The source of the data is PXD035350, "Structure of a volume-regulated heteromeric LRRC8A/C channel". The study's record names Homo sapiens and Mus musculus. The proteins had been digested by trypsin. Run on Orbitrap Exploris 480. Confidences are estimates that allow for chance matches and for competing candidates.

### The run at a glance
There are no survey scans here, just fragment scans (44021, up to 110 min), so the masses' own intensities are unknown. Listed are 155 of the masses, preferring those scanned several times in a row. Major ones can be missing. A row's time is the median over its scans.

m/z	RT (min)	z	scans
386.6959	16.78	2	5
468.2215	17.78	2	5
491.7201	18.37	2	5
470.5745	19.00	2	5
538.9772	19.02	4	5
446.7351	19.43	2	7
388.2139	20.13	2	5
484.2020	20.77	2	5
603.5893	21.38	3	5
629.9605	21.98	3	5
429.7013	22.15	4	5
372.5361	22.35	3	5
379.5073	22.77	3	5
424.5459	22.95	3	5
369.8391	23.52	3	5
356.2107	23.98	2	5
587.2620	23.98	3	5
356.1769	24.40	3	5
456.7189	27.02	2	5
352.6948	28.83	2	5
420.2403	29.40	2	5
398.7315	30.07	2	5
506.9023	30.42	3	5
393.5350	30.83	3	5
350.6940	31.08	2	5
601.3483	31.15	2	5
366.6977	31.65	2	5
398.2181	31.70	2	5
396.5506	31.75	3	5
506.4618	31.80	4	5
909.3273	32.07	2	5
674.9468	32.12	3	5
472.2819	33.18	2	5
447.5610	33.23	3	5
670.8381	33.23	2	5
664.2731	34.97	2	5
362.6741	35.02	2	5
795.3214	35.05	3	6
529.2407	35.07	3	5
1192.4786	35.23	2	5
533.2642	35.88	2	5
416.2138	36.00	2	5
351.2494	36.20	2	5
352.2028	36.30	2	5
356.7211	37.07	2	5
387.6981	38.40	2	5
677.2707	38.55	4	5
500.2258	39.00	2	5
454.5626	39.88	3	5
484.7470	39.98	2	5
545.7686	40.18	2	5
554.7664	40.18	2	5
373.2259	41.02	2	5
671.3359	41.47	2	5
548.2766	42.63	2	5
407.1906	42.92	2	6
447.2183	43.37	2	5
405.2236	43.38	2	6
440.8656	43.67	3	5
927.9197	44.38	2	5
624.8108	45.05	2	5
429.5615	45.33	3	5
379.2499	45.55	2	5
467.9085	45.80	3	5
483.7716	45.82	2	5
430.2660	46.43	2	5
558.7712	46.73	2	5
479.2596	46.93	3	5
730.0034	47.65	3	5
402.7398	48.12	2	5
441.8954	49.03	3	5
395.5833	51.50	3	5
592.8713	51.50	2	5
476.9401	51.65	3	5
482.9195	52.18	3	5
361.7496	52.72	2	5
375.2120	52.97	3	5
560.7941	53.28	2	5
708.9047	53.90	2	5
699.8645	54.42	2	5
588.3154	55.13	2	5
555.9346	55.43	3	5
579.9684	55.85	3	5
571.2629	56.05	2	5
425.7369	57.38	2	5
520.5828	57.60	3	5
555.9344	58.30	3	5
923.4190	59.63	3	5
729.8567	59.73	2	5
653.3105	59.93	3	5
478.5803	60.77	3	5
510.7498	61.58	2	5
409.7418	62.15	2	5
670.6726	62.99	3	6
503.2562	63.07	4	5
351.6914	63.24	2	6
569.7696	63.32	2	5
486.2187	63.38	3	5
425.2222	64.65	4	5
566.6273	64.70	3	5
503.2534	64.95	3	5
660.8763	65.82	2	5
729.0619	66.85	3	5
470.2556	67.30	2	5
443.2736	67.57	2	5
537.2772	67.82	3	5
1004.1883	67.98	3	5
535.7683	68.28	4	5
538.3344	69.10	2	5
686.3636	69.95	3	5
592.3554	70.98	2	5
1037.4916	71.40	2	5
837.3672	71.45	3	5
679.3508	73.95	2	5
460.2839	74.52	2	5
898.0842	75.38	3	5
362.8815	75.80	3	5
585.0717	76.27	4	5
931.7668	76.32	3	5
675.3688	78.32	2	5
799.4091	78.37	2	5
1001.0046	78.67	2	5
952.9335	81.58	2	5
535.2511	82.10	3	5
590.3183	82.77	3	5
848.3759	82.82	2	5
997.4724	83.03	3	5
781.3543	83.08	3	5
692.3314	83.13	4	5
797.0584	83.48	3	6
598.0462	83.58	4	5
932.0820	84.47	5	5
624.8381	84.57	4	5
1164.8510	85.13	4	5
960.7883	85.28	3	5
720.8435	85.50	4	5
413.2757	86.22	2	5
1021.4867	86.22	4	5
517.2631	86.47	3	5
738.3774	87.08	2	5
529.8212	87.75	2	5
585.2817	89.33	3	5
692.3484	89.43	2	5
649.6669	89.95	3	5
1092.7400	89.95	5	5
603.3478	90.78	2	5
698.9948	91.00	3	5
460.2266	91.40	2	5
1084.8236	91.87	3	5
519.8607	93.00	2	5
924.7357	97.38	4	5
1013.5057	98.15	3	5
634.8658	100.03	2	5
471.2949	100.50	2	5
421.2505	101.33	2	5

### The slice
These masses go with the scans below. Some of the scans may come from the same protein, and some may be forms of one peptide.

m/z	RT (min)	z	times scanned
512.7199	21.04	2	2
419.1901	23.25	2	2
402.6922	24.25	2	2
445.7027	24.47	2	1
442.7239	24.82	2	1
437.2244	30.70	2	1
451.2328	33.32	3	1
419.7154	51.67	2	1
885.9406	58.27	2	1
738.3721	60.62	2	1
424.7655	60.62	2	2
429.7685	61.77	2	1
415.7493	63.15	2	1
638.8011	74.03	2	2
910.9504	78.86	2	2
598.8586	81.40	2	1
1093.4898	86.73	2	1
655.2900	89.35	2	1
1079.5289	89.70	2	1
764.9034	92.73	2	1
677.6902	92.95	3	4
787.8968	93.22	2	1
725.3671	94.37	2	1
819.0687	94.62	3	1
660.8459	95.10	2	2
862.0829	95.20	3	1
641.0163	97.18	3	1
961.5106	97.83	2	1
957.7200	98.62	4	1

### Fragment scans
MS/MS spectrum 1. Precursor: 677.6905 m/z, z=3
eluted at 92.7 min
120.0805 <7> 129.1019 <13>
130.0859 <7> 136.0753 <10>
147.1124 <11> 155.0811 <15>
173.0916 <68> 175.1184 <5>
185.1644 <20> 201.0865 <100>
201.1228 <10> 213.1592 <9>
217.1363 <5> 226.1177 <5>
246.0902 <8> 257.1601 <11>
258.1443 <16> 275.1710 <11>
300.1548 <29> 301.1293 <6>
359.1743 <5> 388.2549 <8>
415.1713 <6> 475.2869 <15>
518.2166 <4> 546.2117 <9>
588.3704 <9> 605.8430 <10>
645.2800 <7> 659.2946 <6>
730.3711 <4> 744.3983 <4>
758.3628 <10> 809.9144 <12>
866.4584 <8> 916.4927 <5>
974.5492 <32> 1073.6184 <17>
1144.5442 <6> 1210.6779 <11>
Matched peaks:
y1 +K: 147.1124
y2 +Q: 275.1710
y3 +L: 388.2549
y4 +S: 475.2869
y5 +L: 588.3704
y9: 974.5492
y10 +V: 1073.6184
y11 +H: 1210.6779
y11++: 605.8430
y13++ +NY: 744.3983
y14++ +M: 809.9144
y15++ +I: 866.4584
b2 +AE: 201.0865
b3 +V: 300.1548
y1-H2O: 129.1019
y1-NH3: 130.0859
y2-H2O: 257.1601
y2-NH3: 258.1443
a2: 173.0916
internal VI-CO: 185.1644
internal TV: 201.1228
internal VI: 213.1592
internal MN: 246.0902
internal YH: 301.1293
internal IMN: 359.1743
internal NYH: 415.1713
internal MNYH: 546.2117
Y immonium: 136.0753
Proposed peptide: AEVIMNYHVGETVLSLQK
ID confidence: confident, 99%

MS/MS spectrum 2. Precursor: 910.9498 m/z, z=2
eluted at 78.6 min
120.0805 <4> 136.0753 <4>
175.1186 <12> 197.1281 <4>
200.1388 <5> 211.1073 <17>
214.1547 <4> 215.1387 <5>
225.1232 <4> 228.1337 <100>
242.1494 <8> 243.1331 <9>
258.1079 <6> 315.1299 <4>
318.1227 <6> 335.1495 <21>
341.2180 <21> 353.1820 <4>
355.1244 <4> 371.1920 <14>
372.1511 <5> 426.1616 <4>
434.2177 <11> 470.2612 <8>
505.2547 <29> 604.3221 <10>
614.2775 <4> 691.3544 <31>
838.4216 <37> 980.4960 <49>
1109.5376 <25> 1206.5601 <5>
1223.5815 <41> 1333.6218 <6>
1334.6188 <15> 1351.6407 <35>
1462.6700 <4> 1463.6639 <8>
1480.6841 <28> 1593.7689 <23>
Matched peaks:
y1 +R: 175.1186
y2 +C[Carbamidomethyl]: 335.1495
y3 +V: 434.2177
y4 +A: 505.2547
y5 +V: 604.3221
y6 +S: 691.3544
y7 +F: 838.4216
y9 +AA: 980.4960
y10 +E: 1109.5376
y11 +N: 1223.5815
y12 +Q: 1351.6407
y13 +E: 1480.6841
y14 +L: 1593.7689
b2 +VQ: 228.1337
b3 +L: 341.2180
b4 +E: 470.2612
y2-NH3: 318.1227
y11-NH3: 1206.5601
y12-H2O: 1333.6218
y12-NH3: 1334.6188
y13-H2O: 1462.6700
y13-NH3: 1463.6639
b2-NH3: 211.1073
a2: 200.1388
internal QL-CO: 214.1547
internal LE-CO: 215.1387
internal LE-H2O: 225.1232
internal QL: 242.1494
internal LE: 243.1331
internal EQ: 258.1079
internal NEA: 315.1299
internal QLE-H2O: 353.1820
internal QLE: 371.1920
internal EQN: 372.1511
F immonium: 120.0805
Proposed peptide: VQLEQNEAAFSVAVC[Carbamidomethyl]R
ID confidence: confident, 99%

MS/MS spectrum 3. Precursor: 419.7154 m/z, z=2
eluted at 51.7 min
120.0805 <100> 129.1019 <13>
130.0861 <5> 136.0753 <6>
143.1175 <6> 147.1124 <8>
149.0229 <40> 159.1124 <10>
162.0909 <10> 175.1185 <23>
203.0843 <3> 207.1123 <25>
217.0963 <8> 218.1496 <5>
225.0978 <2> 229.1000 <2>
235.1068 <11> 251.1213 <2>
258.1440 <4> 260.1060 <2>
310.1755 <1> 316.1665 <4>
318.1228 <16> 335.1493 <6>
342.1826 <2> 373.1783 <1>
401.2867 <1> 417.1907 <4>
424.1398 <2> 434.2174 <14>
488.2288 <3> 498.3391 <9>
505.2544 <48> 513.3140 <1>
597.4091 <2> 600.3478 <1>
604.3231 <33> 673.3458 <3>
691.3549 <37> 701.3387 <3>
Against scan 2, the neutral mass is about 982.47 Da lighter. Recurring here: scan 2's y1, y2, y3, y4, y5 and y6.
Matched peaks:
y1 +R: 175.1185
y2 +C[Carbamidomethyl]: 335.1493
y3 +V: 434.2174
y4 +A: 505.2544
y5 +V: 604.3231
y6 +S: 691.3549
b2 +FS: 235.1068
y2-NH3: 318.1228
y3-NH3: 417.1907
y4-NH3: 488.2288
y6-H2O: 673.3458
b2-H2O: 217.0963
b3-H2O: 316.1665
a2: 207.1123
internal SVA: 258.1440
internal VC[Carbamidomethyl]: 260.1060
F immonium: 120.0805
Proposed peptide: FSVAVC[Carbamidomethyl]R
ID confidence: confident, 99%

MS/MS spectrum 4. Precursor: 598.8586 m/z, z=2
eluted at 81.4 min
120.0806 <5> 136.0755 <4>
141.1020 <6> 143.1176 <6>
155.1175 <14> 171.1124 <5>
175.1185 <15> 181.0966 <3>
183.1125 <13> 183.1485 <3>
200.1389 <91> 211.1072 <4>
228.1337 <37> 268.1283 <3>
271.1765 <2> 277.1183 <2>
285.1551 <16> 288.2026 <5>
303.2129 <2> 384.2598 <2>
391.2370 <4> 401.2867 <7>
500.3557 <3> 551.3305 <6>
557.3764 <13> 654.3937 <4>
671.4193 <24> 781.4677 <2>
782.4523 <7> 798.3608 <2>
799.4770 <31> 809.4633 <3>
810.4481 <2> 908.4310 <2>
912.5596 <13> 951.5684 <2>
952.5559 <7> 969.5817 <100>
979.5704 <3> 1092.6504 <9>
Matched peaks:
y1 +R: 175.1185
y2 +L: 288.2026
y3 +L: 401.2867
y4 +V: 500.3557
y5 +G: 557.3764
y6 +N: 671.4193
y7 +Q: 799.4770
y8 +L: 912.5596
y9 +G: 969.5817
b2 +NI: 228.1337
b3 +G: 285.1551
y2-NH3: 271.1765
y3-NH3: 384.2598
y6-NH3: 654.3937
y7-NH3: 782.4523
y9-NH3: 952.5559
b2-NH3: 211.1072
b3-NH3: 268.1283
a2: 200.1389
internal IG-CO: 143.1176
internal IG: 171.1124
Proposed peptide: NIGLQNGVLLR
ID confidence: confident, 99%

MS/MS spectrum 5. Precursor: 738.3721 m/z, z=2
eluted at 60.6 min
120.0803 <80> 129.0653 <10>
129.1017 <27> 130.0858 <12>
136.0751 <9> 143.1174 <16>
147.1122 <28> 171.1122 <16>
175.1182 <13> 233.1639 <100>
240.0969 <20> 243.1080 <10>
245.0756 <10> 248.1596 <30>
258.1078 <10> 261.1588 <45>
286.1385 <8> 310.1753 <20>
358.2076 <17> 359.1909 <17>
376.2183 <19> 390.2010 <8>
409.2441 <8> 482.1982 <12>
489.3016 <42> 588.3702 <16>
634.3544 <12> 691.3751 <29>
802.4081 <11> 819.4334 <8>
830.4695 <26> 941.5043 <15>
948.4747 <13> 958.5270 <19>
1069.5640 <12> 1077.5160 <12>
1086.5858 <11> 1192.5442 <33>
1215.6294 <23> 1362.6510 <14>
Matched peaks:
y1 +K: 147.1122
y2 +Y: 310.1753
y3 +V: 409.2441
y5 +PQ: 634.3544
y6 +G: 691.3751
y7 +Q: 819.4334
y8 +E: 948.4747
y9 +E: 1077.5160
y10 +D: 1192.5442
y12 +GI: 1362.6510
b2 +IG: 171.1122
y1-H2O: 129.1017
y1-NH3: 130.0858
y7-NH3: 802.4081
a2: 143.1174
internal GID: 286.1385
Y immonium: 136.0751
Proposed peptide: IGIDEEQGPQVYK
ID confidence: confident, 99%

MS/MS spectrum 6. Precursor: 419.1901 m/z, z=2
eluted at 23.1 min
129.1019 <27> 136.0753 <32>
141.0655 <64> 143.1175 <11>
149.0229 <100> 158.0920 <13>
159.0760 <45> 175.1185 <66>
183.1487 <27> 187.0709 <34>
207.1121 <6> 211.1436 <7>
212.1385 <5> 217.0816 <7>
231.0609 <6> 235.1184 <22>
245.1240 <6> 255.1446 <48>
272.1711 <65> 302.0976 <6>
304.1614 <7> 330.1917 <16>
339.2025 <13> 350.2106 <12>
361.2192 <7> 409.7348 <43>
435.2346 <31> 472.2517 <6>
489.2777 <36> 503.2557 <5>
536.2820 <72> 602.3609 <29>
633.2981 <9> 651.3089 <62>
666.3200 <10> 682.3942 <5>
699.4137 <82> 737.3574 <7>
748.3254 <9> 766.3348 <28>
Matched peaks:
y1 +R: 175.1185
y2 +P: 272.1711
y3 +Y: 435.2346
y4 +T: 536.2820
y5 +D: 651.3089
y6 +D: 766.3348
b2 +AD: 187.0709
b3 +D: 302.0976
y1-NH3: 158.0920
y2-NH3: 255.1446
y5-H2O: 633.2981
y6-H2O: 748.3254
a2: 159.0760
internal DT: 217.0816
internal DD: 231.0609
Y immonium: 136.0753
Proposed peptide: ADDTYPR
ID confidence: confident, 99%

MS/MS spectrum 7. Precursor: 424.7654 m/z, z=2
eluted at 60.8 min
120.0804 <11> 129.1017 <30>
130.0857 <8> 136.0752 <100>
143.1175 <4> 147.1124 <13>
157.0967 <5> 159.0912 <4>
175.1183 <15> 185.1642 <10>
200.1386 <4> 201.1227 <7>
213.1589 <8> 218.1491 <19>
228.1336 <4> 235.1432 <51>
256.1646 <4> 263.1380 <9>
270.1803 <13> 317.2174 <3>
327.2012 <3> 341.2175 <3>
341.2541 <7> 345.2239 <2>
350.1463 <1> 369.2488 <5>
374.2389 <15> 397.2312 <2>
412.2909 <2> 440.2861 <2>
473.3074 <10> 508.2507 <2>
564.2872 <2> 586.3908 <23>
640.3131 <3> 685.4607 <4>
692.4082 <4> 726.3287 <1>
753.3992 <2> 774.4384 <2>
Matched peaks:
y1 +K: 147.1124
y2 +A: 218.1491
y3 +V: 317.2174
y4 +G: 374.2389
y5 +V: 473.3074
y6 +L: 586.3908
y7 +V: 685.4607
b2 +YV: 263.1380
y1-H2O: 129.1017
y1-NH3: 130.0857
y2-H2O: 200.1386
y2-NH3: 201.1227
a2: 235.1432
internal VG: 157.0967
internal VL-CO: 185.1642
internal VL: 213.1589
internal GVA: 228.1336
internal VGV: 256.1646
internal LVG: 270.1803
internal VGVA: 327.2012
internal VLVG: 369.2488
Y immonium: 136.0752
Proposed peptide: YVLVGVAK
ID confidence: confident, 99%

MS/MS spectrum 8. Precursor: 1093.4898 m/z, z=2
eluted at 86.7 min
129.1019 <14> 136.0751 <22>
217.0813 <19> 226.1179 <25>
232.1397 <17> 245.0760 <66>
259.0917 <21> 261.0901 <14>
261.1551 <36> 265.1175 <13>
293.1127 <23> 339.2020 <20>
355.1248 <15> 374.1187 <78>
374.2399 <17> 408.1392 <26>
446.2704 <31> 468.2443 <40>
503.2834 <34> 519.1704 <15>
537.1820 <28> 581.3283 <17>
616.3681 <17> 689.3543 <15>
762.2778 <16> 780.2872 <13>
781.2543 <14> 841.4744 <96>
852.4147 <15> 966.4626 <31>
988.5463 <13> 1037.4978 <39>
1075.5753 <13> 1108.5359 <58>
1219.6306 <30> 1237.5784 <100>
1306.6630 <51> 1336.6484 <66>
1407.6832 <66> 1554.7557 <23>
Matched peaks:
y2 +NK: 261.1551
y3 +I: 374.2399
y4 +E: 503.2834
y5 +I: 616.3681
y7 +PQ: 841.4744
y8 +F: 988.5463
y9 +S: 1075.5753
y11 +GS: 1219.6306
y12 +S: 1306.6630
b2 +DE: 245.0760
b3 +E: 374.1187
b4 +Y: 537.1820
b6 +ED: 781.2543
y1-H2O: 129.1019
b4-H2O: 519.1704
a2: 217.0813
internal PQ: 226.1179
internal EE: 259.0917
internal EY-CO: 265.1175
internal EY: 293.1127
internal PQI: 339.2020
internal YED: 408.1392
internal PQIE: 468.2443
internal PQIEI: 581.3283
Y immonium: 136.0751
Proposed peptide: DEEYEDVSGSSFPQIEINK
ID confidence: confident, 99%

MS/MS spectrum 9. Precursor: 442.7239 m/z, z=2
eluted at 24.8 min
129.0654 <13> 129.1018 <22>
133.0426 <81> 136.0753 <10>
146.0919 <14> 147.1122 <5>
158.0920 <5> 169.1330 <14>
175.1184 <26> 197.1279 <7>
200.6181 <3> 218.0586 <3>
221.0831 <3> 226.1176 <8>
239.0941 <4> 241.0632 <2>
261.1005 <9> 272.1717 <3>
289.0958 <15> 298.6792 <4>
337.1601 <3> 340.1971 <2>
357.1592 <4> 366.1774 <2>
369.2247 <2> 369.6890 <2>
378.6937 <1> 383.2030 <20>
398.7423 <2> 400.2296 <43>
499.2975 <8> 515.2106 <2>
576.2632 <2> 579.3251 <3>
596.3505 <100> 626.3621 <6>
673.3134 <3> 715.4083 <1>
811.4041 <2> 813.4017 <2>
Matched peaks:
y1 +R: 175.1184
y3 +PQ: 400.2296
y4 +V: 499.2975
y5 +P: 596.3505
y5++: 298.6792
y6++ +C[Carbamidomethyl]: 378.6937
y7 +G: 813.4017
b2 +AG: 129.0654
b3 +C[Carbamidomethyl]: 289.0958
y1-NH3: 158.0920
y3-NH3: 383.2030
y5-NH3: 579.3251
a3: 261.1005
internal PV-CO: 169.1330
internal PV: 197.1279
internal GC[Carbamidomethyl]: 218.0586
internal PQ: 226.1176
internal C[Carbamidomethyl]PV: 357.1592
C(cam) immonium: 133.0426
Proposed peptide: AGC[Carbamidomethyl]PVPQR
ID confidence: confident, 99%

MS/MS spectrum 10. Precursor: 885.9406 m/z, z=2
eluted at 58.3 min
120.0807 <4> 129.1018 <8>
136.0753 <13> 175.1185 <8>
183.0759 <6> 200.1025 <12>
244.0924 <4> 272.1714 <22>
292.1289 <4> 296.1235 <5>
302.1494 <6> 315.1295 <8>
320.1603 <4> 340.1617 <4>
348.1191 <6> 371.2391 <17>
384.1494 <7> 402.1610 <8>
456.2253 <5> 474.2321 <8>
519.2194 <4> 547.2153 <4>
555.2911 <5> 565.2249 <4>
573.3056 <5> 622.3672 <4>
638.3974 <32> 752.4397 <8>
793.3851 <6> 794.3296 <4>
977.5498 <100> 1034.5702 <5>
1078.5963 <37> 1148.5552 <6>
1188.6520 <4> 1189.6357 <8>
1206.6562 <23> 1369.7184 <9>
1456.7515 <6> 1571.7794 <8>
Matched peaks:
y1 +R: 175.1185
y2 +P: 272.1714
y3 +V: 371.2391
y6 +PGI: 638.3974
y7 +N: 752.4397
y9 +PQ: 977.5498
y10 +T: 1078.5963
y11 +Q: 1206.6562
y12 +Y: 1369.7184
y13 +S: 1456.7515
y14 +D: 1571.7794
b2 +AQ: 200.1025
b3 +D: 315.1295
b4 +S: 402.1610
b5 +Y: 565.2249
b7 +QT: 794.3296
y11-H2O: 1188.6520
y11-NH3: 1189.6357
b2-NH3: 183.0759
b4-H2O: 384.1494
b5-H2O: 547.2153
internal QD: 244.0924
internal YQ: 292.1289
internal PQN: 340.1617
Y immonium: 136.0753
Proposed peptide: AQDSYQTPQNPGIVPR
ID confidence: confident, 99%

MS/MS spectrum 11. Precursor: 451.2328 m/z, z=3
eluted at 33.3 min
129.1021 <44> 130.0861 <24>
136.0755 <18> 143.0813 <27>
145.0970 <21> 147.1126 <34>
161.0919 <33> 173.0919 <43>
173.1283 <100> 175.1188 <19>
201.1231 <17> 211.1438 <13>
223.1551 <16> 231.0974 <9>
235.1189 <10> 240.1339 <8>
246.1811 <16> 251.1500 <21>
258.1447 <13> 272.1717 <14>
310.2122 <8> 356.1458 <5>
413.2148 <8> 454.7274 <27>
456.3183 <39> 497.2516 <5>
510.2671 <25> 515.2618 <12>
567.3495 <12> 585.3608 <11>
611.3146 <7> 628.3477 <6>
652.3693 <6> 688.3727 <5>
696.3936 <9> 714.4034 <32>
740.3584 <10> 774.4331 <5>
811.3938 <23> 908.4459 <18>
Matched peaks:
y1 +K: 147.1126
y3 +HE: 413.2148
y4 +P: 510.2671
y5 +T: 611.3146
y6 +E: 740.3584
y7 +A: 811.3938
y8 +P: 908.4459
y8++: 454.7274
b2 +SI: 201.1231
y1-H2O: 129.1021
y1-NH3: 130.0861
y2-H2O: 258.1447
a2: 173.1283
internal AAP: 240.1339
Proposed peptide: SITAAPAETPHEK
ID confidence: confident, 99%

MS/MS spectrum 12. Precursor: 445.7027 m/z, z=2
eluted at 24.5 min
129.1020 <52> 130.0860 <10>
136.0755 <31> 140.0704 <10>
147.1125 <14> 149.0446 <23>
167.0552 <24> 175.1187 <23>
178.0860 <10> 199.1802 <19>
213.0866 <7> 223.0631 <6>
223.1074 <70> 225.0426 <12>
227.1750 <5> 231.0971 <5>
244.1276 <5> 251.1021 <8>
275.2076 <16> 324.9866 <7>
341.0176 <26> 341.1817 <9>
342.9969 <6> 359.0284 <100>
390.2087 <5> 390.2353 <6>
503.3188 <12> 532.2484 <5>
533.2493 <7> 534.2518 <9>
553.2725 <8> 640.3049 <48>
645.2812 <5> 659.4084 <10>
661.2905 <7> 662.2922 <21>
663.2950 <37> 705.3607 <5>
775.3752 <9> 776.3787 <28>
Matched peaks:
y1 +R: 175.1187
y3 +QS: 390.2087
y4 +Y: 553.2725
y5 +S: 640.3049
b2 +SY: 251.1021
a2: 223.1074
Y immonium: 136.0755
Proposed peptide: SYSYQSR
ID confidence: fairly confident, 95%

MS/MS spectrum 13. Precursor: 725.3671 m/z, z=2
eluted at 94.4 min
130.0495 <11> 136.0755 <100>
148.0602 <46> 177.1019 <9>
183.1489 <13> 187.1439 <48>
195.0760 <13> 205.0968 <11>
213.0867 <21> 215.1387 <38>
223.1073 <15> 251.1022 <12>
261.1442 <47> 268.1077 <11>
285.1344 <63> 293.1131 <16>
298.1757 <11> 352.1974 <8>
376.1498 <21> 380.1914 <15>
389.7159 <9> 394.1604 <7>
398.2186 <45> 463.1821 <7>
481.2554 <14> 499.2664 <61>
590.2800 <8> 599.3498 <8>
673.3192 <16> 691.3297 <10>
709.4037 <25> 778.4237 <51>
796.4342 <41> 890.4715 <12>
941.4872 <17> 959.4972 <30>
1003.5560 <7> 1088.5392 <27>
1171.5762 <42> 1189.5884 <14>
Matched peaks:
y1 +E: 148.0602
y2 +L: 261.1442
b2 +FH: 285.1344
b3 +L: 398.2186
b4 +T: 499.2664
b6 +PL: 709.4037
b7 +S: 796.4342
b8 +Y: 959.4972
b9 +E: 1088.5392
b10 +T: 1189.5884
y1-H2O: 130.0495
b4-H2O: 481.2554
b7-H2O: 778.4237
b7-H2O++: 389.7159
b8-H2O: 941.4872
b10-H2O: 1171.5762
internal LT-CO: 187.1439
internal LT: 215.1387
internal SY-CO: 223.1073
internal SY: 251.1022
internal YE: 293.1131
internal PLS: 298.1757
internal HLT: 352.1974
internal YET-H2O: 376.1498
internal YET: 394.1604
internal PLSYE: 590.2800
internal PLSYET: 691.3297
Y immonium: 136.0755
Proposed peptide: FHLTPLSYETLE
ID confidence: confident, 99%

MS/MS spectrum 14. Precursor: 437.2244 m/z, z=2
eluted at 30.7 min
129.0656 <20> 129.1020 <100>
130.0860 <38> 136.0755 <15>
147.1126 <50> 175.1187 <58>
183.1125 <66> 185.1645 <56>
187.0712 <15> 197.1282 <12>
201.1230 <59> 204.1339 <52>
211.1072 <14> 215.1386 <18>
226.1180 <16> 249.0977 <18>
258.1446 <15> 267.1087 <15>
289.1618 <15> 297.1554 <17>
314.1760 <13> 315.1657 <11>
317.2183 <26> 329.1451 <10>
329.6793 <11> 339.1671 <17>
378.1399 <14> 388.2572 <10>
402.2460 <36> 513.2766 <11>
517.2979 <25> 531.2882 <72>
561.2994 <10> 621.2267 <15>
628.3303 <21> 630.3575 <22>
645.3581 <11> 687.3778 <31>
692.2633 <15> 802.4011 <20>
Matched peaks:
y1 +K: 147.1126
y2 +G: 204.1339
y7: 630.3575
y8 +G: 687.3778
y9 +D: 802.4011
b2 +AD: 187.0712
y1-H2O: 129.1020
y1-NH3: 130.0860
Proposed peptide: ADGANALGGK
ID confidence: fairly confident, 95%

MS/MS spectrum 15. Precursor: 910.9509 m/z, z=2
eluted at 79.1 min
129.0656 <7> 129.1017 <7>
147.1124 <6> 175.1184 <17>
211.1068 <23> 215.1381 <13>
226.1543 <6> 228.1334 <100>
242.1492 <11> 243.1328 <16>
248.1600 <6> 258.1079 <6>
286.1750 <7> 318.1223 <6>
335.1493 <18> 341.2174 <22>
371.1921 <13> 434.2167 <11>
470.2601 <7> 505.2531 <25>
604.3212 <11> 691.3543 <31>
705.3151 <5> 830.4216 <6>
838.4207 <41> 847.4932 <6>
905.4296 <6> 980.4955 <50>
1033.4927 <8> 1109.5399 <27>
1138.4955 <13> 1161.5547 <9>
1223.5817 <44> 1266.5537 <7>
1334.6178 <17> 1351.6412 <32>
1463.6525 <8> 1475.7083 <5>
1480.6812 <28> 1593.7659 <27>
The same precursor as scan 2. The peaks in common include scan 2's y6, y7, y9, y10, y11, y12, y13 and y14.
Matched peaks:
y1 +R: 175.1184
y2 +C[Carbamidomethyl]: 335.1493
y3 +V: 434.2167
y4 +A: 505.2531
y5 +V: 604.3212
y6 +S: 691.3543
y7 +F: 838.4207
y9 +AA: 980.4955
y10 +E: 1109.5399
y11 +N: 1223.5817
y12 +Q: 1351.6412
y13 +E: 1480.6812
y14 +L: 1593.7659
b2 +VQ: 228.1334
b3 +L: 341.2174
b4 +E: 470.2601
y2-NH3: 318.1223
y12-NH3: 1334.6178
y13-NH3: 1463.6525
b2-NH3: 211.1068
internal LE-CO: 215.1381
internal QL: 242.1492
internal LE: 243.1328
internal EQ: 258.1079
internal QLE: 371.1921
Proposed peptide: VQLEQNEAAFSVAVC[Carbamidomethyl]R
ID confidence: confident, 99%

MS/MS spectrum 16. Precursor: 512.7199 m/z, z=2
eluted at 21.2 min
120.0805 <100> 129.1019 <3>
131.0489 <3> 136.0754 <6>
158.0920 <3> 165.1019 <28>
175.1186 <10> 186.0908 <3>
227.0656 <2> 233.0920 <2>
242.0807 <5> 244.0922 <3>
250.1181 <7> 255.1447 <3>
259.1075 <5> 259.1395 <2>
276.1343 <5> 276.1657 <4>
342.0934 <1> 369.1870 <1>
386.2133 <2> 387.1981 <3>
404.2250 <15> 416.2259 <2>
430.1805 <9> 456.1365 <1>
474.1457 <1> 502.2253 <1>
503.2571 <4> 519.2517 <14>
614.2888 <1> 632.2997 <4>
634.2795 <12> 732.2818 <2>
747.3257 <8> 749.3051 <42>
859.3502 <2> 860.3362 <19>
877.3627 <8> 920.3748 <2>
Matched peaks:
y1 +R: 175.1186
y2 +T: 276.1657
y3 +Q: 404.2250
y4 +D: 519.2517
y5 +D: 634.2795
y6 +D: 749.3051
y7 +Q: 877.3627
b2 +FQ: 276.1343
y1-NH3: 158.0920
y2-NH3: 259.1395
y3-H2O: 386.2133
y3-NH3: 387.1981
y4-NH3: 502.2253
y6-NH3: 732.2818
y7-H2O: 859.3502
y7-NH3: 860.3362
y7-H2O++: 430.1805
b2-NH3: 259.1075
internal QD: 244.0922
internal QDDD: 474.1457
F immonium: 120.0805
Proposed peptide: FQDDDQTR
ID confidence: confident, 99%

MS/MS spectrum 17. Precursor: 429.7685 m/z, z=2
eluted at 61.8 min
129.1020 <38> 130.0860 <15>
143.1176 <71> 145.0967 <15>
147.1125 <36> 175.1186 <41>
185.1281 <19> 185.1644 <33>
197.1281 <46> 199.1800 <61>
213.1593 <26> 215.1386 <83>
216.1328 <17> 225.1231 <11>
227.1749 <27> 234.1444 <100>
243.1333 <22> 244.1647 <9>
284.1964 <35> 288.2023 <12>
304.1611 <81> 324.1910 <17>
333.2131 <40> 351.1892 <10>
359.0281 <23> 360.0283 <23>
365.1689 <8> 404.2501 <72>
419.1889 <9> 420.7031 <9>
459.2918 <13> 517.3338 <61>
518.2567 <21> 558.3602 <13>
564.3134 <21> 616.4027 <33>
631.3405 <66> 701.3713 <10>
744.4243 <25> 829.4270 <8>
Matched peaks:
y1 +K: 147.1125
y2 +S: 234.1444
y3 +V: 333.2131
y4 +A: 404.2501
y5 +L: 517.3338
y6 +V: 616.4027
b2 +EL: 243.1333
y1-H2O: 129.1020
y1-NH3: 130.0860
y2-H2O: 216.1328
b2-H2O: 225.1231
b3-H2O: 324.1910
a2: 215.1386
internal VLA: 284.1964
Proposed peptide: ELVLAVSK
ID confidence: confident, 99%

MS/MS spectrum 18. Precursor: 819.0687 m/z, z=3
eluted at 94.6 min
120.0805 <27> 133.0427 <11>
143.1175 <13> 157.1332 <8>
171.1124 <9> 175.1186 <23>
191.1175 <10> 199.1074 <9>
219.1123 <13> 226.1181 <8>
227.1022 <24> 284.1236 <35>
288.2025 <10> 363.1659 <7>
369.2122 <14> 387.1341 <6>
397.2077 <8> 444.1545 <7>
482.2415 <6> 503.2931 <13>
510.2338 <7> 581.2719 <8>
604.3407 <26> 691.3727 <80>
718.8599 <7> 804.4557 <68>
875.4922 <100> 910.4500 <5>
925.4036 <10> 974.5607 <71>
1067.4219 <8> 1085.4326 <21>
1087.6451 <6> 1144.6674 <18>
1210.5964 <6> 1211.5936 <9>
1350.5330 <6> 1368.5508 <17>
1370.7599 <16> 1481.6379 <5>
Matched peaks:
y1 +R: 175.1186
y2 +L: 288.2025
y4 +NT: 503.2931
y5 +T: 604.3407
y6 +S: 691.3727
y7 +I: 804.4557
y8 +A: 875.4922
y9 +V: 974.5607
y10 +I: 1087.6451
y11 +G: 1144.6674
y13 +PE: 1370.7599
b2 +FA: 219.1123
b4 +SG: 363.1659
b5 +F: 510.2338
b6 +A: 581.2719
b9 +SEQ: 925.4036
b10 +C[Carbamidomethyl]: 1085.4326
b13 +PEG: 1368.5508
b14 +I: 1481.6379
b10-H2O: 1067.4219
b13-H2O: 1350.5330
a2: 191.1175
a5: 482.2415
internal GI-CO: 143.1175
internal GI: 171.1124
internal PE-CO: 199.1074
internal PE: 227.1022
internal PEG: 284.1236
internal C[Carbamidomethyl]PE: 387.1341
internal PEGI: 397.2077
internal C[Carbamidomethyl]PEG: 444.1545
F immonium: 120.0805
C(cam) immonium: 133.0427
Proposed peptide: FASGFASEQC[Carbamidomethyl]PEGIVAISTNTLR
ID confidence: confident, 99%

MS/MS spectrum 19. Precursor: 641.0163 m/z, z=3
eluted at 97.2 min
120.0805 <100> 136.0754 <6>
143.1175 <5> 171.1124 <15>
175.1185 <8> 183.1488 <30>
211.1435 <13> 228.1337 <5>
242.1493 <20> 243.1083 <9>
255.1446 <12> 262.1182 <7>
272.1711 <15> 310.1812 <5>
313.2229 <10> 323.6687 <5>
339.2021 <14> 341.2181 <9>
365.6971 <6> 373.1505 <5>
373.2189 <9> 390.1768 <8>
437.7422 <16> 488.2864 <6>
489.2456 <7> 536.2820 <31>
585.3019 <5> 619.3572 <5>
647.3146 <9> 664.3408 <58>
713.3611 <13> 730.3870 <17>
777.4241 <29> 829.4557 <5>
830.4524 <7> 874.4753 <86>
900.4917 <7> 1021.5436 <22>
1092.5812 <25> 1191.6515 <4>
Matched peaks:
y1 +R: 175.1185
y2 +P: 272.1711
y3 +T: 373.2189
y4 +Y: 536.2820
y5 +Q: 664.3408
y6 +L: 777.4241
y7 +P: 874.4753
y7++: 437.7422
y8 +F: 1021.5436
y9 +A: 1092.5812
y10 +V: 1191.6515
b2 +LG: 171.1124
b3 +A: 242.1493
b4 +V: 341.2181
b5 +F: 488.2864
b7 +NQ: 730.3870
b8 +V: 829.4557
b9 +A: 900.4917
y2-NH3: 255.1446
y5-NH3: 647.3146
y5-H2O++: 323.6687
b6-NH3: 585.3019
b7-NH3: 713.3611
a2: 143.1175
a4: 313.2229
internal PL-CO: 183.1488
internal PL: 211.1435
internal QV: 228.1337
internal NQ: 243.1083
internal FN: 262.1182
internal PLQ: 339.2021
internal FNQ: 390.1768
internal VFNQ: 489.2456
F immonium: 120.0805
Y immonium: 136.0754
Proposed peptide: LGAVFNQVAFPLQYTPR
ID confidence: confident, 99%

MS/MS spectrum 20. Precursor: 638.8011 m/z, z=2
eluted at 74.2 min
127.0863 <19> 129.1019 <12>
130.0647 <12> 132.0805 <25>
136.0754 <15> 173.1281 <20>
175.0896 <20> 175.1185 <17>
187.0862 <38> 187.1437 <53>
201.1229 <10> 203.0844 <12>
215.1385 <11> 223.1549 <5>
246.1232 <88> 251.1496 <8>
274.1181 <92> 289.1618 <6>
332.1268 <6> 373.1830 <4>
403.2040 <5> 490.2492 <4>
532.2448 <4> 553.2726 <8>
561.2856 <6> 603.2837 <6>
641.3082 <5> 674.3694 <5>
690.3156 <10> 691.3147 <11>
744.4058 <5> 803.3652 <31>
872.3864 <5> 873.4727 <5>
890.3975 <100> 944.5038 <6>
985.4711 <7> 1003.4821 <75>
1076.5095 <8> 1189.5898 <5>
Matched peaks:
y1 +R: 175.1185
y4 +YQS: 553.2726
y6 +YS: 803.3652
y7 +S: 890.3975
y8 +L: 1003.4821
b2 +SW: 274.1181
y3-NH3: 373.1830
y7-H2O: 872.3864
y8-H2O: 985.4711
a2: 246.1232
internal LS-CO: 173.1281
internal LS: 201.1229
Y immonium: 136.0754
Proposed peptide: SWLSYSYQSR
ID confidence: confident, 99%
Probably co-isolated: TLEELHLTGNLSAENNR (3+, m/z 637.66): b2 215.1385, y2 289.1618, y3 403.2040, y4 532.2448, y5 603.2837, y6 690.3156

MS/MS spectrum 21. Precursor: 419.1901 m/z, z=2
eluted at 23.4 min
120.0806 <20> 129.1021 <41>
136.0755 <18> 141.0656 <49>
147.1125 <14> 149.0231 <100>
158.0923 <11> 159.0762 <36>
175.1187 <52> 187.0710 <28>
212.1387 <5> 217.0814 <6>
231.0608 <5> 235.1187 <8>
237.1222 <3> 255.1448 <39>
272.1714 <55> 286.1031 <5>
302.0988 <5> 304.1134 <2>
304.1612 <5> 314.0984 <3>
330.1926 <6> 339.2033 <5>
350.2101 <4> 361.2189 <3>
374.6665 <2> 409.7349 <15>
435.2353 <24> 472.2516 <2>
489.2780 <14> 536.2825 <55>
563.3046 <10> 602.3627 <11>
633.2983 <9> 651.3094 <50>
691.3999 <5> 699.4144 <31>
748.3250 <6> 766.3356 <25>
The same precursor as scan 6 and at about the same time. The peaks in common include scan 6's b2, b3, y1, y2, y3, y4, y5 and y6.
Matched peaks:
y1 +R: 175.1187
y2 +P: 272.1714
y3 +Y: 435.2353
y4 +T: 536.2825
y5 +D: 651.3094
y6 +D: 766.3356
b2 +AD: 187.0710
b3 +D: 302.0988
y1-NH3: 158.0923
y2-NH3: 255.1448
y5-H2O: 633.2983
y6-H2O: 748.3250
y6-H2O++: 374.6665
a2: 159.0762
internal DT: 217.0814
internal DD: 231.0608
Y immonium: 136.0755
Proposed peptide: ADDTYPR
ID confidence: confident, 99%

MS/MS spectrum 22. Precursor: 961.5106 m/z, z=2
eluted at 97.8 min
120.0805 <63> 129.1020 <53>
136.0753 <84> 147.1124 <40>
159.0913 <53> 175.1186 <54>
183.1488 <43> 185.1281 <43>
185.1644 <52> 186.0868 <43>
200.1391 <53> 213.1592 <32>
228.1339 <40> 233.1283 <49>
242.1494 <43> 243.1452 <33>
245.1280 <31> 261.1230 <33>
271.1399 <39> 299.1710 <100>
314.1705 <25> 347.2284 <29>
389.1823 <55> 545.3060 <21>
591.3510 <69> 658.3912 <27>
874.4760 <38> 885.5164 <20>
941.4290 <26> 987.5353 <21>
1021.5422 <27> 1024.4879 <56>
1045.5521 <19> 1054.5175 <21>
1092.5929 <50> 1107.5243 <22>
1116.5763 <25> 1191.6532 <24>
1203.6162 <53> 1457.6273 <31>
Compared with scan 19, the neutral mass is about 0.98 Da heavier. Shared peaks include scan 19's b3, y1, y7, y8 and y10.
Matched peaks:
y1 +R: 175.1186
y7: 874.4760
y8 +F: 1021.5422
y10 +VA: 1191.6532
b3 +LGA: 242.1494
internal GAV: 228.1339
internal QVA: 299.1710
F immonium: 120.0805
Y immonium: 136.0753
Proposed peptide: LGAVFN[Deamidated]QVAFPLQYTPR
ID confidence: leaning, 75%
Not ruled out: LGAVFNQ[Deamidated]VAFPLQYTPR, doubtful, 10%
The fragments leave the site open.

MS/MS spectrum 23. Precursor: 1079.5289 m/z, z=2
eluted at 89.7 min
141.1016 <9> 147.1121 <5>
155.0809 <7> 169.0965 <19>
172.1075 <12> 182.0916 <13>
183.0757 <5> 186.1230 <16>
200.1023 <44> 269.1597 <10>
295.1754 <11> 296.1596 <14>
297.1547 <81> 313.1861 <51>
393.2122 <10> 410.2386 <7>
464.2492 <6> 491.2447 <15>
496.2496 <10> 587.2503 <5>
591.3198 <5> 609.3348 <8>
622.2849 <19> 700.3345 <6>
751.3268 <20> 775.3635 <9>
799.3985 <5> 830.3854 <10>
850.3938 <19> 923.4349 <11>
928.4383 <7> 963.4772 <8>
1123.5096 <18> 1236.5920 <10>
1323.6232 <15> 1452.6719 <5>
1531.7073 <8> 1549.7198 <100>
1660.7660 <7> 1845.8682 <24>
Matched peaks:
y1 +K: 147.1121
y5: 491.2447
y6 +M: 622.2849
y7 +E: 751.3268
y8 +V: 850.3938
y9 +I: 963.4772
y10 +C[Carbamidomethyl]: 1123.5096
y11 +L: 1236.5920
y12 +S: 1323.6232
y13 +E: 1452.6719
y14 +P: 1549.7198
y14++: 775.3635
y17 +PAQ: 1845.8682
y17++: 923.4349
b2 +QA: 200.1023
b3 +L: 313.1861
b4 +P: 410.2386
b6 +AQ: 609.3348
y14-H2O: 1531.7073
y15-H2O++: 830.3854
b2-H2O: 182.0916
b2-NH3: 183.0757
b3-H2O: 295.1754
b3-NH3: 296.1596
b4-NH3: 393.2122
b5-NH3: 464.2492
b6-H2O: 591.3198
a2: 172.1075
internal PA-CO: 141.1016
internal PA: 169.0965
internal PAQ: 297.1547
internal PESLC[Carbamidomethyl]: 587.2503
internal PESLC[Carbamidomethyl]I: 700.3345
Proposed peptide: QALPAQPESLC[Carbamidomethyl]IVEMGGTEK
ID confidence: confident, 99%

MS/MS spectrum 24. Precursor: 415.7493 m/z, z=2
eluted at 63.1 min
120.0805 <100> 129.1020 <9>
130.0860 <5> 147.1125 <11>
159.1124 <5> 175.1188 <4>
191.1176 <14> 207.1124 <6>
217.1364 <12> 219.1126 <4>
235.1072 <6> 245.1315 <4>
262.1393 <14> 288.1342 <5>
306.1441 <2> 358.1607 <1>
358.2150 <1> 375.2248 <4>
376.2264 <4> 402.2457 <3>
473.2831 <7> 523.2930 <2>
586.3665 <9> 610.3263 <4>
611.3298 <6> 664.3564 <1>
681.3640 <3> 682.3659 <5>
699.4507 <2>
Matched peaks:
y1 +R: 175.1188
y3 +VQ: 402.2457
y4 +A: 473.2831
y5 +L: 586.3665
y6 +L: 699.4507
b2 +ML: 245.1315
b3 +L: 358.2150
a2: 217.1364
Proposed peptide: MLLAVQR
ID confidence: leaning, 80%

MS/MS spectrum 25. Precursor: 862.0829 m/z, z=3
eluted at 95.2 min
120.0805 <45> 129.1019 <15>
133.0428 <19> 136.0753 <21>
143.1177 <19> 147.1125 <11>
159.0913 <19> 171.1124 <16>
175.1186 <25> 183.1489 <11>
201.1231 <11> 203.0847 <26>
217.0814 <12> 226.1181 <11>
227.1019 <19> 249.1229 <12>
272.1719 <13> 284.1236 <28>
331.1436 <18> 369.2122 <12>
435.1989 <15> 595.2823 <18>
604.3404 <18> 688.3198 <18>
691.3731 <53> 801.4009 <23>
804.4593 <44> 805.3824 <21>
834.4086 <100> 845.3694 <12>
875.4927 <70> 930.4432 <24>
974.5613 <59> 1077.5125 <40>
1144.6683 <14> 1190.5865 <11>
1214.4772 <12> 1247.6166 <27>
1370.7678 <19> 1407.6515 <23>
Compared with scan 18, the neutral mass is about 129.04 Da heavier. Shared peaks include that scan's y1, y5, y6, y7, y8, y9, y11 and y13. Moved by the same mass: scan 18's b10 to 1214.4772 (b11 here).
Matched peaks:
y1 +R: 175.1186
y5: 604.3404
y6 +S: 691.3731
y7 +I: 804.4593
y8 +A: 875.4927
y9 +V: 974.5613
y11 +GI: 1144.6683
y13 +PE: 1370.7678
b11: 1214.4772
a2: 249.1229
internal PEG: 284.1236
F immonium: 120.0805
C(cam) immonium: 133.0428
Proposed peptide: EFASGFASEQC[Carbamidomethyl]PEGIVAISTNTLR
ID confidence: fairly confident, 90%

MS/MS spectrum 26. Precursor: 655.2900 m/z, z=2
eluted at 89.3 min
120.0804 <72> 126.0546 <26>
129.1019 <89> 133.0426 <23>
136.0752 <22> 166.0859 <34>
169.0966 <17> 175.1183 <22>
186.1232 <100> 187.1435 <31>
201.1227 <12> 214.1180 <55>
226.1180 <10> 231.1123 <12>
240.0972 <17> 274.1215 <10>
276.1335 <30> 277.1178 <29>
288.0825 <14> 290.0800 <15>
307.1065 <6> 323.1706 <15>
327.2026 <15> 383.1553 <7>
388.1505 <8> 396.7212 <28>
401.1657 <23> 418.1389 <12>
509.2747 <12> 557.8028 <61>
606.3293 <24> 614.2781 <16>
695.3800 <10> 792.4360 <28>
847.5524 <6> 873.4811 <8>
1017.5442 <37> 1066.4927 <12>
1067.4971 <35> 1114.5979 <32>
Matched peaks:
y1 +F: 166.0859
b2 +NV: 214.1180
b3 +I: 327.2026
b6 +DGD: 614.2781
y2-H2O: 276.1335
y2-NH3: 277.1178
a2: 186.1232
internal DGD: 288.0825
internal IDGD: 401.1657
internal C[Carbamidomethyl]EQ: 418.1389
F immonium: 120.0804
C(cam) immonium: 133.0426
Proposed peptide: NVIDGDLC[Carbamidomethyl]EQF
ID confidence: leaning, 80%

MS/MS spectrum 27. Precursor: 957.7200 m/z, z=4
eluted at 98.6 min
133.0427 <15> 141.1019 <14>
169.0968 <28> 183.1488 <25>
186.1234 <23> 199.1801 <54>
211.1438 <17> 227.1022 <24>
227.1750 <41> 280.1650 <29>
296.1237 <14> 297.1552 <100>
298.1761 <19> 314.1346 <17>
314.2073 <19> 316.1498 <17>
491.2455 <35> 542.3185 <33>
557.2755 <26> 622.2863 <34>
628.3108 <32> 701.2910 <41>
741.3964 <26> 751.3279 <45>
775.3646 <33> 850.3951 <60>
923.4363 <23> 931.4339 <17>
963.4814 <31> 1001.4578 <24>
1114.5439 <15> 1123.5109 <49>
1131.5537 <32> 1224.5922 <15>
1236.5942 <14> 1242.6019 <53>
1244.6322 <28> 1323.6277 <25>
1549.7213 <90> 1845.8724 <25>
Compared with scan 23, the neutral mass is about 1669.81 Da heavier. Shared peaks include scan 23's y9, y10, y11, y12, y14, y14++, y17 and y17++.
Matched peaks:
y5: 491.2455
y6 +M: 622.2863
y7 +E: 751.3279
y8 +V: 850.3951
y9 +I: 963.4814
y10 +C[Carbamidomethyl]: 1123.5109
y11 +L: 1236.5942
y12 +S: 1323.6277
y14 +PE: 1549.7213
y14++: 775.3646
y17 +PAQ: 1845.8724
y17++: 923.4363
b2 +II: 227.1750
b3 +S: 314.2073
b5 +LD: 542.3185
b9: 1001.4578
b10 +L: 1114.5439
b11 +Q: 1242.6019
b11-H2O: 1224.5922
a2: 199.1801
internal PA-CO: 141.1019
internal PA: 169.0968
internal PL-CO: 183.1488
internal PL: 211.1438
internal PE: 227.1022
internal PLS-H2O: 280.1650
internal PES-H2O: 296.1237
internal PAQ: 297.1552
internal PLS: 298.1761
internal PES: 314.1346
internal SLD: 316.1498
internal PLSMQ: 557.2755
internal PLSMQA: 628.3108
internal PSDC[Carbamidomethyl]LQ: 701.2910
C(cam) immonium: 133.0427
Proposed peptide: IISLDPSDC[Carbamidomethyl]LQPLSMQALPAQPESLC[Carbamidomethyl]IVEMGGTEK
ID confidence: fairly confident, 90%

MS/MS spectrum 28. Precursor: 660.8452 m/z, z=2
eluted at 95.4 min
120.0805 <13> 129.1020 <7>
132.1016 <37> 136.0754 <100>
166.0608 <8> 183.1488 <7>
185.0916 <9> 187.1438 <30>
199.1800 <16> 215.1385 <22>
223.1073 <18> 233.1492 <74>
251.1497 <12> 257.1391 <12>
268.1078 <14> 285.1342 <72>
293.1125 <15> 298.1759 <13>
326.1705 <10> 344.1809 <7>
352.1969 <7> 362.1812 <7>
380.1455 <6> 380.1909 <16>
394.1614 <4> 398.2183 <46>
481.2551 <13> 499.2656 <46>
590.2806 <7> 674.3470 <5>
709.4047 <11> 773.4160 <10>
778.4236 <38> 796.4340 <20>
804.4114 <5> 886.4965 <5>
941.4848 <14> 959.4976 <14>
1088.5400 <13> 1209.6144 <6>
Relative to scan 13, this peptide measures about 129.04 Da lighter. The peaks in common include scan 13's b2, b3, b4, b6, b7, b8 and b9. Shifted by that mass: that scan's y2 to 132.1016 (y1 here).
Matched peaks:
y1 +L: 132.1016
y2 +T: 233.1492
b2 +FH: 285.1342
b3 +L: 398.2183
b4 +T: 499.2656
b6 +PL: 709.4047
b7 +S: 796.4340
b8 +Y: 959.4976
b9 +E: 1088.5400
y2-H2O: 215.1385
y3-H2O: 344.1809
y7-H2O: 804.4114
b4-H2O: 481.2551
b7-H2O: 778.4236
b8-H2O: 941.4848
a2: 257.1391
internal HL: 251.1497
internal YE: 293.1125
internal PLS: 298.1759
internal HLT: 352.1969
internal SYE: 380.1455
internal YET: 394.1614
internal PLSYE: 590.2806
F immonium: 120.0805
Y immonium: 136.0754
Proposed peptide: FHLTPLSYETL
ID confidence: confident, 99%

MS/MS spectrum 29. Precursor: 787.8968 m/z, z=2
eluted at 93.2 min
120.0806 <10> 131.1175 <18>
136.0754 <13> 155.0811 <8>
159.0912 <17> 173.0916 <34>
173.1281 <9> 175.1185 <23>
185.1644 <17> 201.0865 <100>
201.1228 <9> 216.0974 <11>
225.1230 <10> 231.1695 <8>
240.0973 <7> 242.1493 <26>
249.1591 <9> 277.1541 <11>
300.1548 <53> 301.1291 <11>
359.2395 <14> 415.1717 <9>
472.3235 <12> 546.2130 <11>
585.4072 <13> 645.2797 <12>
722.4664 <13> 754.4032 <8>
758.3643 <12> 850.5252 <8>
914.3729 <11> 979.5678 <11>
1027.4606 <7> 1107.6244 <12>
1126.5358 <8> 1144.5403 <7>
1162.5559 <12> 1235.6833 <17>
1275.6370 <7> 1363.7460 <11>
Compared with scan 1, this peptide measures about 456.27 Da lighter. Recurring here: scan 1's b2 and b3. Shifted by that mass: that scan's y11 to 754.4032 (y7 here).
Matched peaks:
y2 +VL: 231.1695
y7: 754.4032
y10 +MNY: 1162.5559
y11 +I: 1275.6370
b2 +AE: 201.0865
b3 +V: 300.1548
y10-H2O: 1144.5403
a2: 173.0916
internal NYH: 415.1717
internal MNYH: 546.2130
Y immonium: 136.0754
Proposed peptide: AEVIMNYHVGETVL
ID confidence: fairly confident, 85%

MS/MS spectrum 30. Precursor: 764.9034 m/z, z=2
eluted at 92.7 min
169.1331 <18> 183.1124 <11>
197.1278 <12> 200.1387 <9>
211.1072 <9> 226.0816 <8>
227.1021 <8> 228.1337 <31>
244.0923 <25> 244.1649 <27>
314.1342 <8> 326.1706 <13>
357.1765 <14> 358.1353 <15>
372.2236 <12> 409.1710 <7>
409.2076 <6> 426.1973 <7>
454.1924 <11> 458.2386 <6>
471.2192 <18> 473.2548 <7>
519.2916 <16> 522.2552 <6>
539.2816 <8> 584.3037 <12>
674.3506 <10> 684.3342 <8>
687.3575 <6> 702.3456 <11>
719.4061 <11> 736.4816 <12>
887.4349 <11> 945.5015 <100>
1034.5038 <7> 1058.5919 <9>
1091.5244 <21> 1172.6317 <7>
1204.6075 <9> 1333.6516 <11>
Matched peaks:
y2 +PK: 244.1649
y4 +GA: 372.2236
y5 +F: 519.2916
y7 +SI: 719.4061
y9 +PE: 945.5015
y9++: 473.2548
y10 +L: 1058.5919
y11 +N: 1172.6317
b2 +LN: 228.1337
b3 +E: 357.1765
b4 +N: 471.2192
b5 +L: 584.3037
b2-NH3: 211.1072
b4-NH3: 454.1924
a2: 200.1387
internal NE-H2O: 226.0816
internal PE: 227.1021
internal NE: 244.0923
internal PES: 314.1342
internal NEN: 358.1353
Proposed peptide: LNENLPESIFGAPK
ID confidence: confident, 99%

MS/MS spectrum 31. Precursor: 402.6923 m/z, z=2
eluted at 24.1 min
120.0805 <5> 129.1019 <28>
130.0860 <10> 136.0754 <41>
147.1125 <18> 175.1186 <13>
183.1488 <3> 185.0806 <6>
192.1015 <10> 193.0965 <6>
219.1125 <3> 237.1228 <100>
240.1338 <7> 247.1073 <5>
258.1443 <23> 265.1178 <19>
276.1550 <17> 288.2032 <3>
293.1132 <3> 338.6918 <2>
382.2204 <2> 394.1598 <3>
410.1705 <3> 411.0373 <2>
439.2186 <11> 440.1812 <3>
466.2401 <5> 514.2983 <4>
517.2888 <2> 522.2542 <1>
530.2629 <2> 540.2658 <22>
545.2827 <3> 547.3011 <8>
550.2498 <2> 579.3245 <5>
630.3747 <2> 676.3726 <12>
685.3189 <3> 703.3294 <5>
Matched peaks: -
Proposed peptide: unassigned

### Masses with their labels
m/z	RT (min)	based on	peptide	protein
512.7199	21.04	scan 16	FQDDDQTR	DNAJC11
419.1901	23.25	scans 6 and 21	ADDTYPR	SF3B3
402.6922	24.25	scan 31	unassigned	-
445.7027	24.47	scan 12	SYSYQSR	SF3B3
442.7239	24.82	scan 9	AGC[Carbamidomethyl]PVPQR	PDCD7
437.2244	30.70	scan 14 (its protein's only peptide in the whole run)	ADGANALGGK	CACNA1C (rests on one peptide)
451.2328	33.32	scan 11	SITAAPAETPHEK	SMG1
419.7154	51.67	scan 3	FSVAVC[Carbamidomethyl]R	SF3B3
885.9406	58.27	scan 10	AQDSYQTPQNPGIVPR	SMG1
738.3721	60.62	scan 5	IGIDEEQGPQVYK	PSMA6
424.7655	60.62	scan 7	YVLVGVAK	SF3B3
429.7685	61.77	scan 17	ELVLAVSK	TP53BP2
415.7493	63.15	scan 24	MLLAVQR (uncertain)	-
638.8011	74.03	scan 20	SWLSYSYQSR	SF3B3
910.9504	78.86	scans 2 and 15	VQLEQNEAAFSVAVC[Carbamidomethyl]R	SF3B3
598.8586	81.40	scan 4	NIGLQNGVLLR	SF3B3
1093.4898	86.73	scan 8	DEEYEDVSGSSFPQIEINK	DNAJC11
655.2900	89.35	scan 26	NVIDGDLC[Carbamidomethyl]EQF (uncertain)	SF3B3, if the peptide is right
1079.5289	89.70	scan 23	QALPAQPESLC[Carbamidomethyl]IVEMGGTEK	SF3B3
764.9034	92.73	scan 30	LNENLPESIFGAPK	SF3B3
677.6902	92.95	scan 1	AEVIMNYHVGETVLSLQK	SF3B3
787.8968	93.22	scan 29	AEVIMNYHVGETVL	SF3B3
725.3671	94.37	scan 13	FHLTPLSYETLE	SF3B3
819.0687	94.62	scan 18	FASGFASEQC[Carbamidomethyl]PEGIVAISTNTLR	SF3B3
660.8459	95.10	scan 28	FHLTPLSYETL	SF3B3
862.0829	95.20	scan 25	EFASGFASEQC[Carbamidomethyl]PEGIVAISTNTLR	SF3B3
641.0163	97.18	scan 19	LGAVFNQVAFPLQYTPR	SF3B3
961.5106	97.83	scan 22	LGAVFN[Deamidated]QVAFPLQYTPR (site uncertain)	SF3B3
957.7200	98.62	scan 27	IISLDPSDC[Carbamidomethyl]LQPLSMQALPAQPESLC[Carbamidomethyl]IVEMGGTEK	SF3B3

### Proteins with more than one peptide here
- Scans 1, 2, 3, 4, 6, 7, 12, 13, 15, 18, 19, 20, 21, 22, 23, 25, 27, 28, 29 and 30: 17 peptides of Splicing factor 3B subunit 3 (SF3B3, Q15393). These scans cover residues 616-650, 666-676, 719-763, 770-786, 843-856, 880-895, 904-911, 1025-1031 and 1089-1106 of its 1217 residues. Scan 26 may belong here too.
- Scans 8 and 16: 2 peptides of DnaJ homolog subfamily C member 11 (DNAJC11, Q9NVH1). These scans cover residues 143-161 and 314-321 of its 559 residues.
- Scans 10 and 11: 2 peptides of Serine/threonine-protein kinase SMG1 (SMG1, Q96Q15). These scans cover residues 2026-2038 and 2233-2248 of its 3661 residues.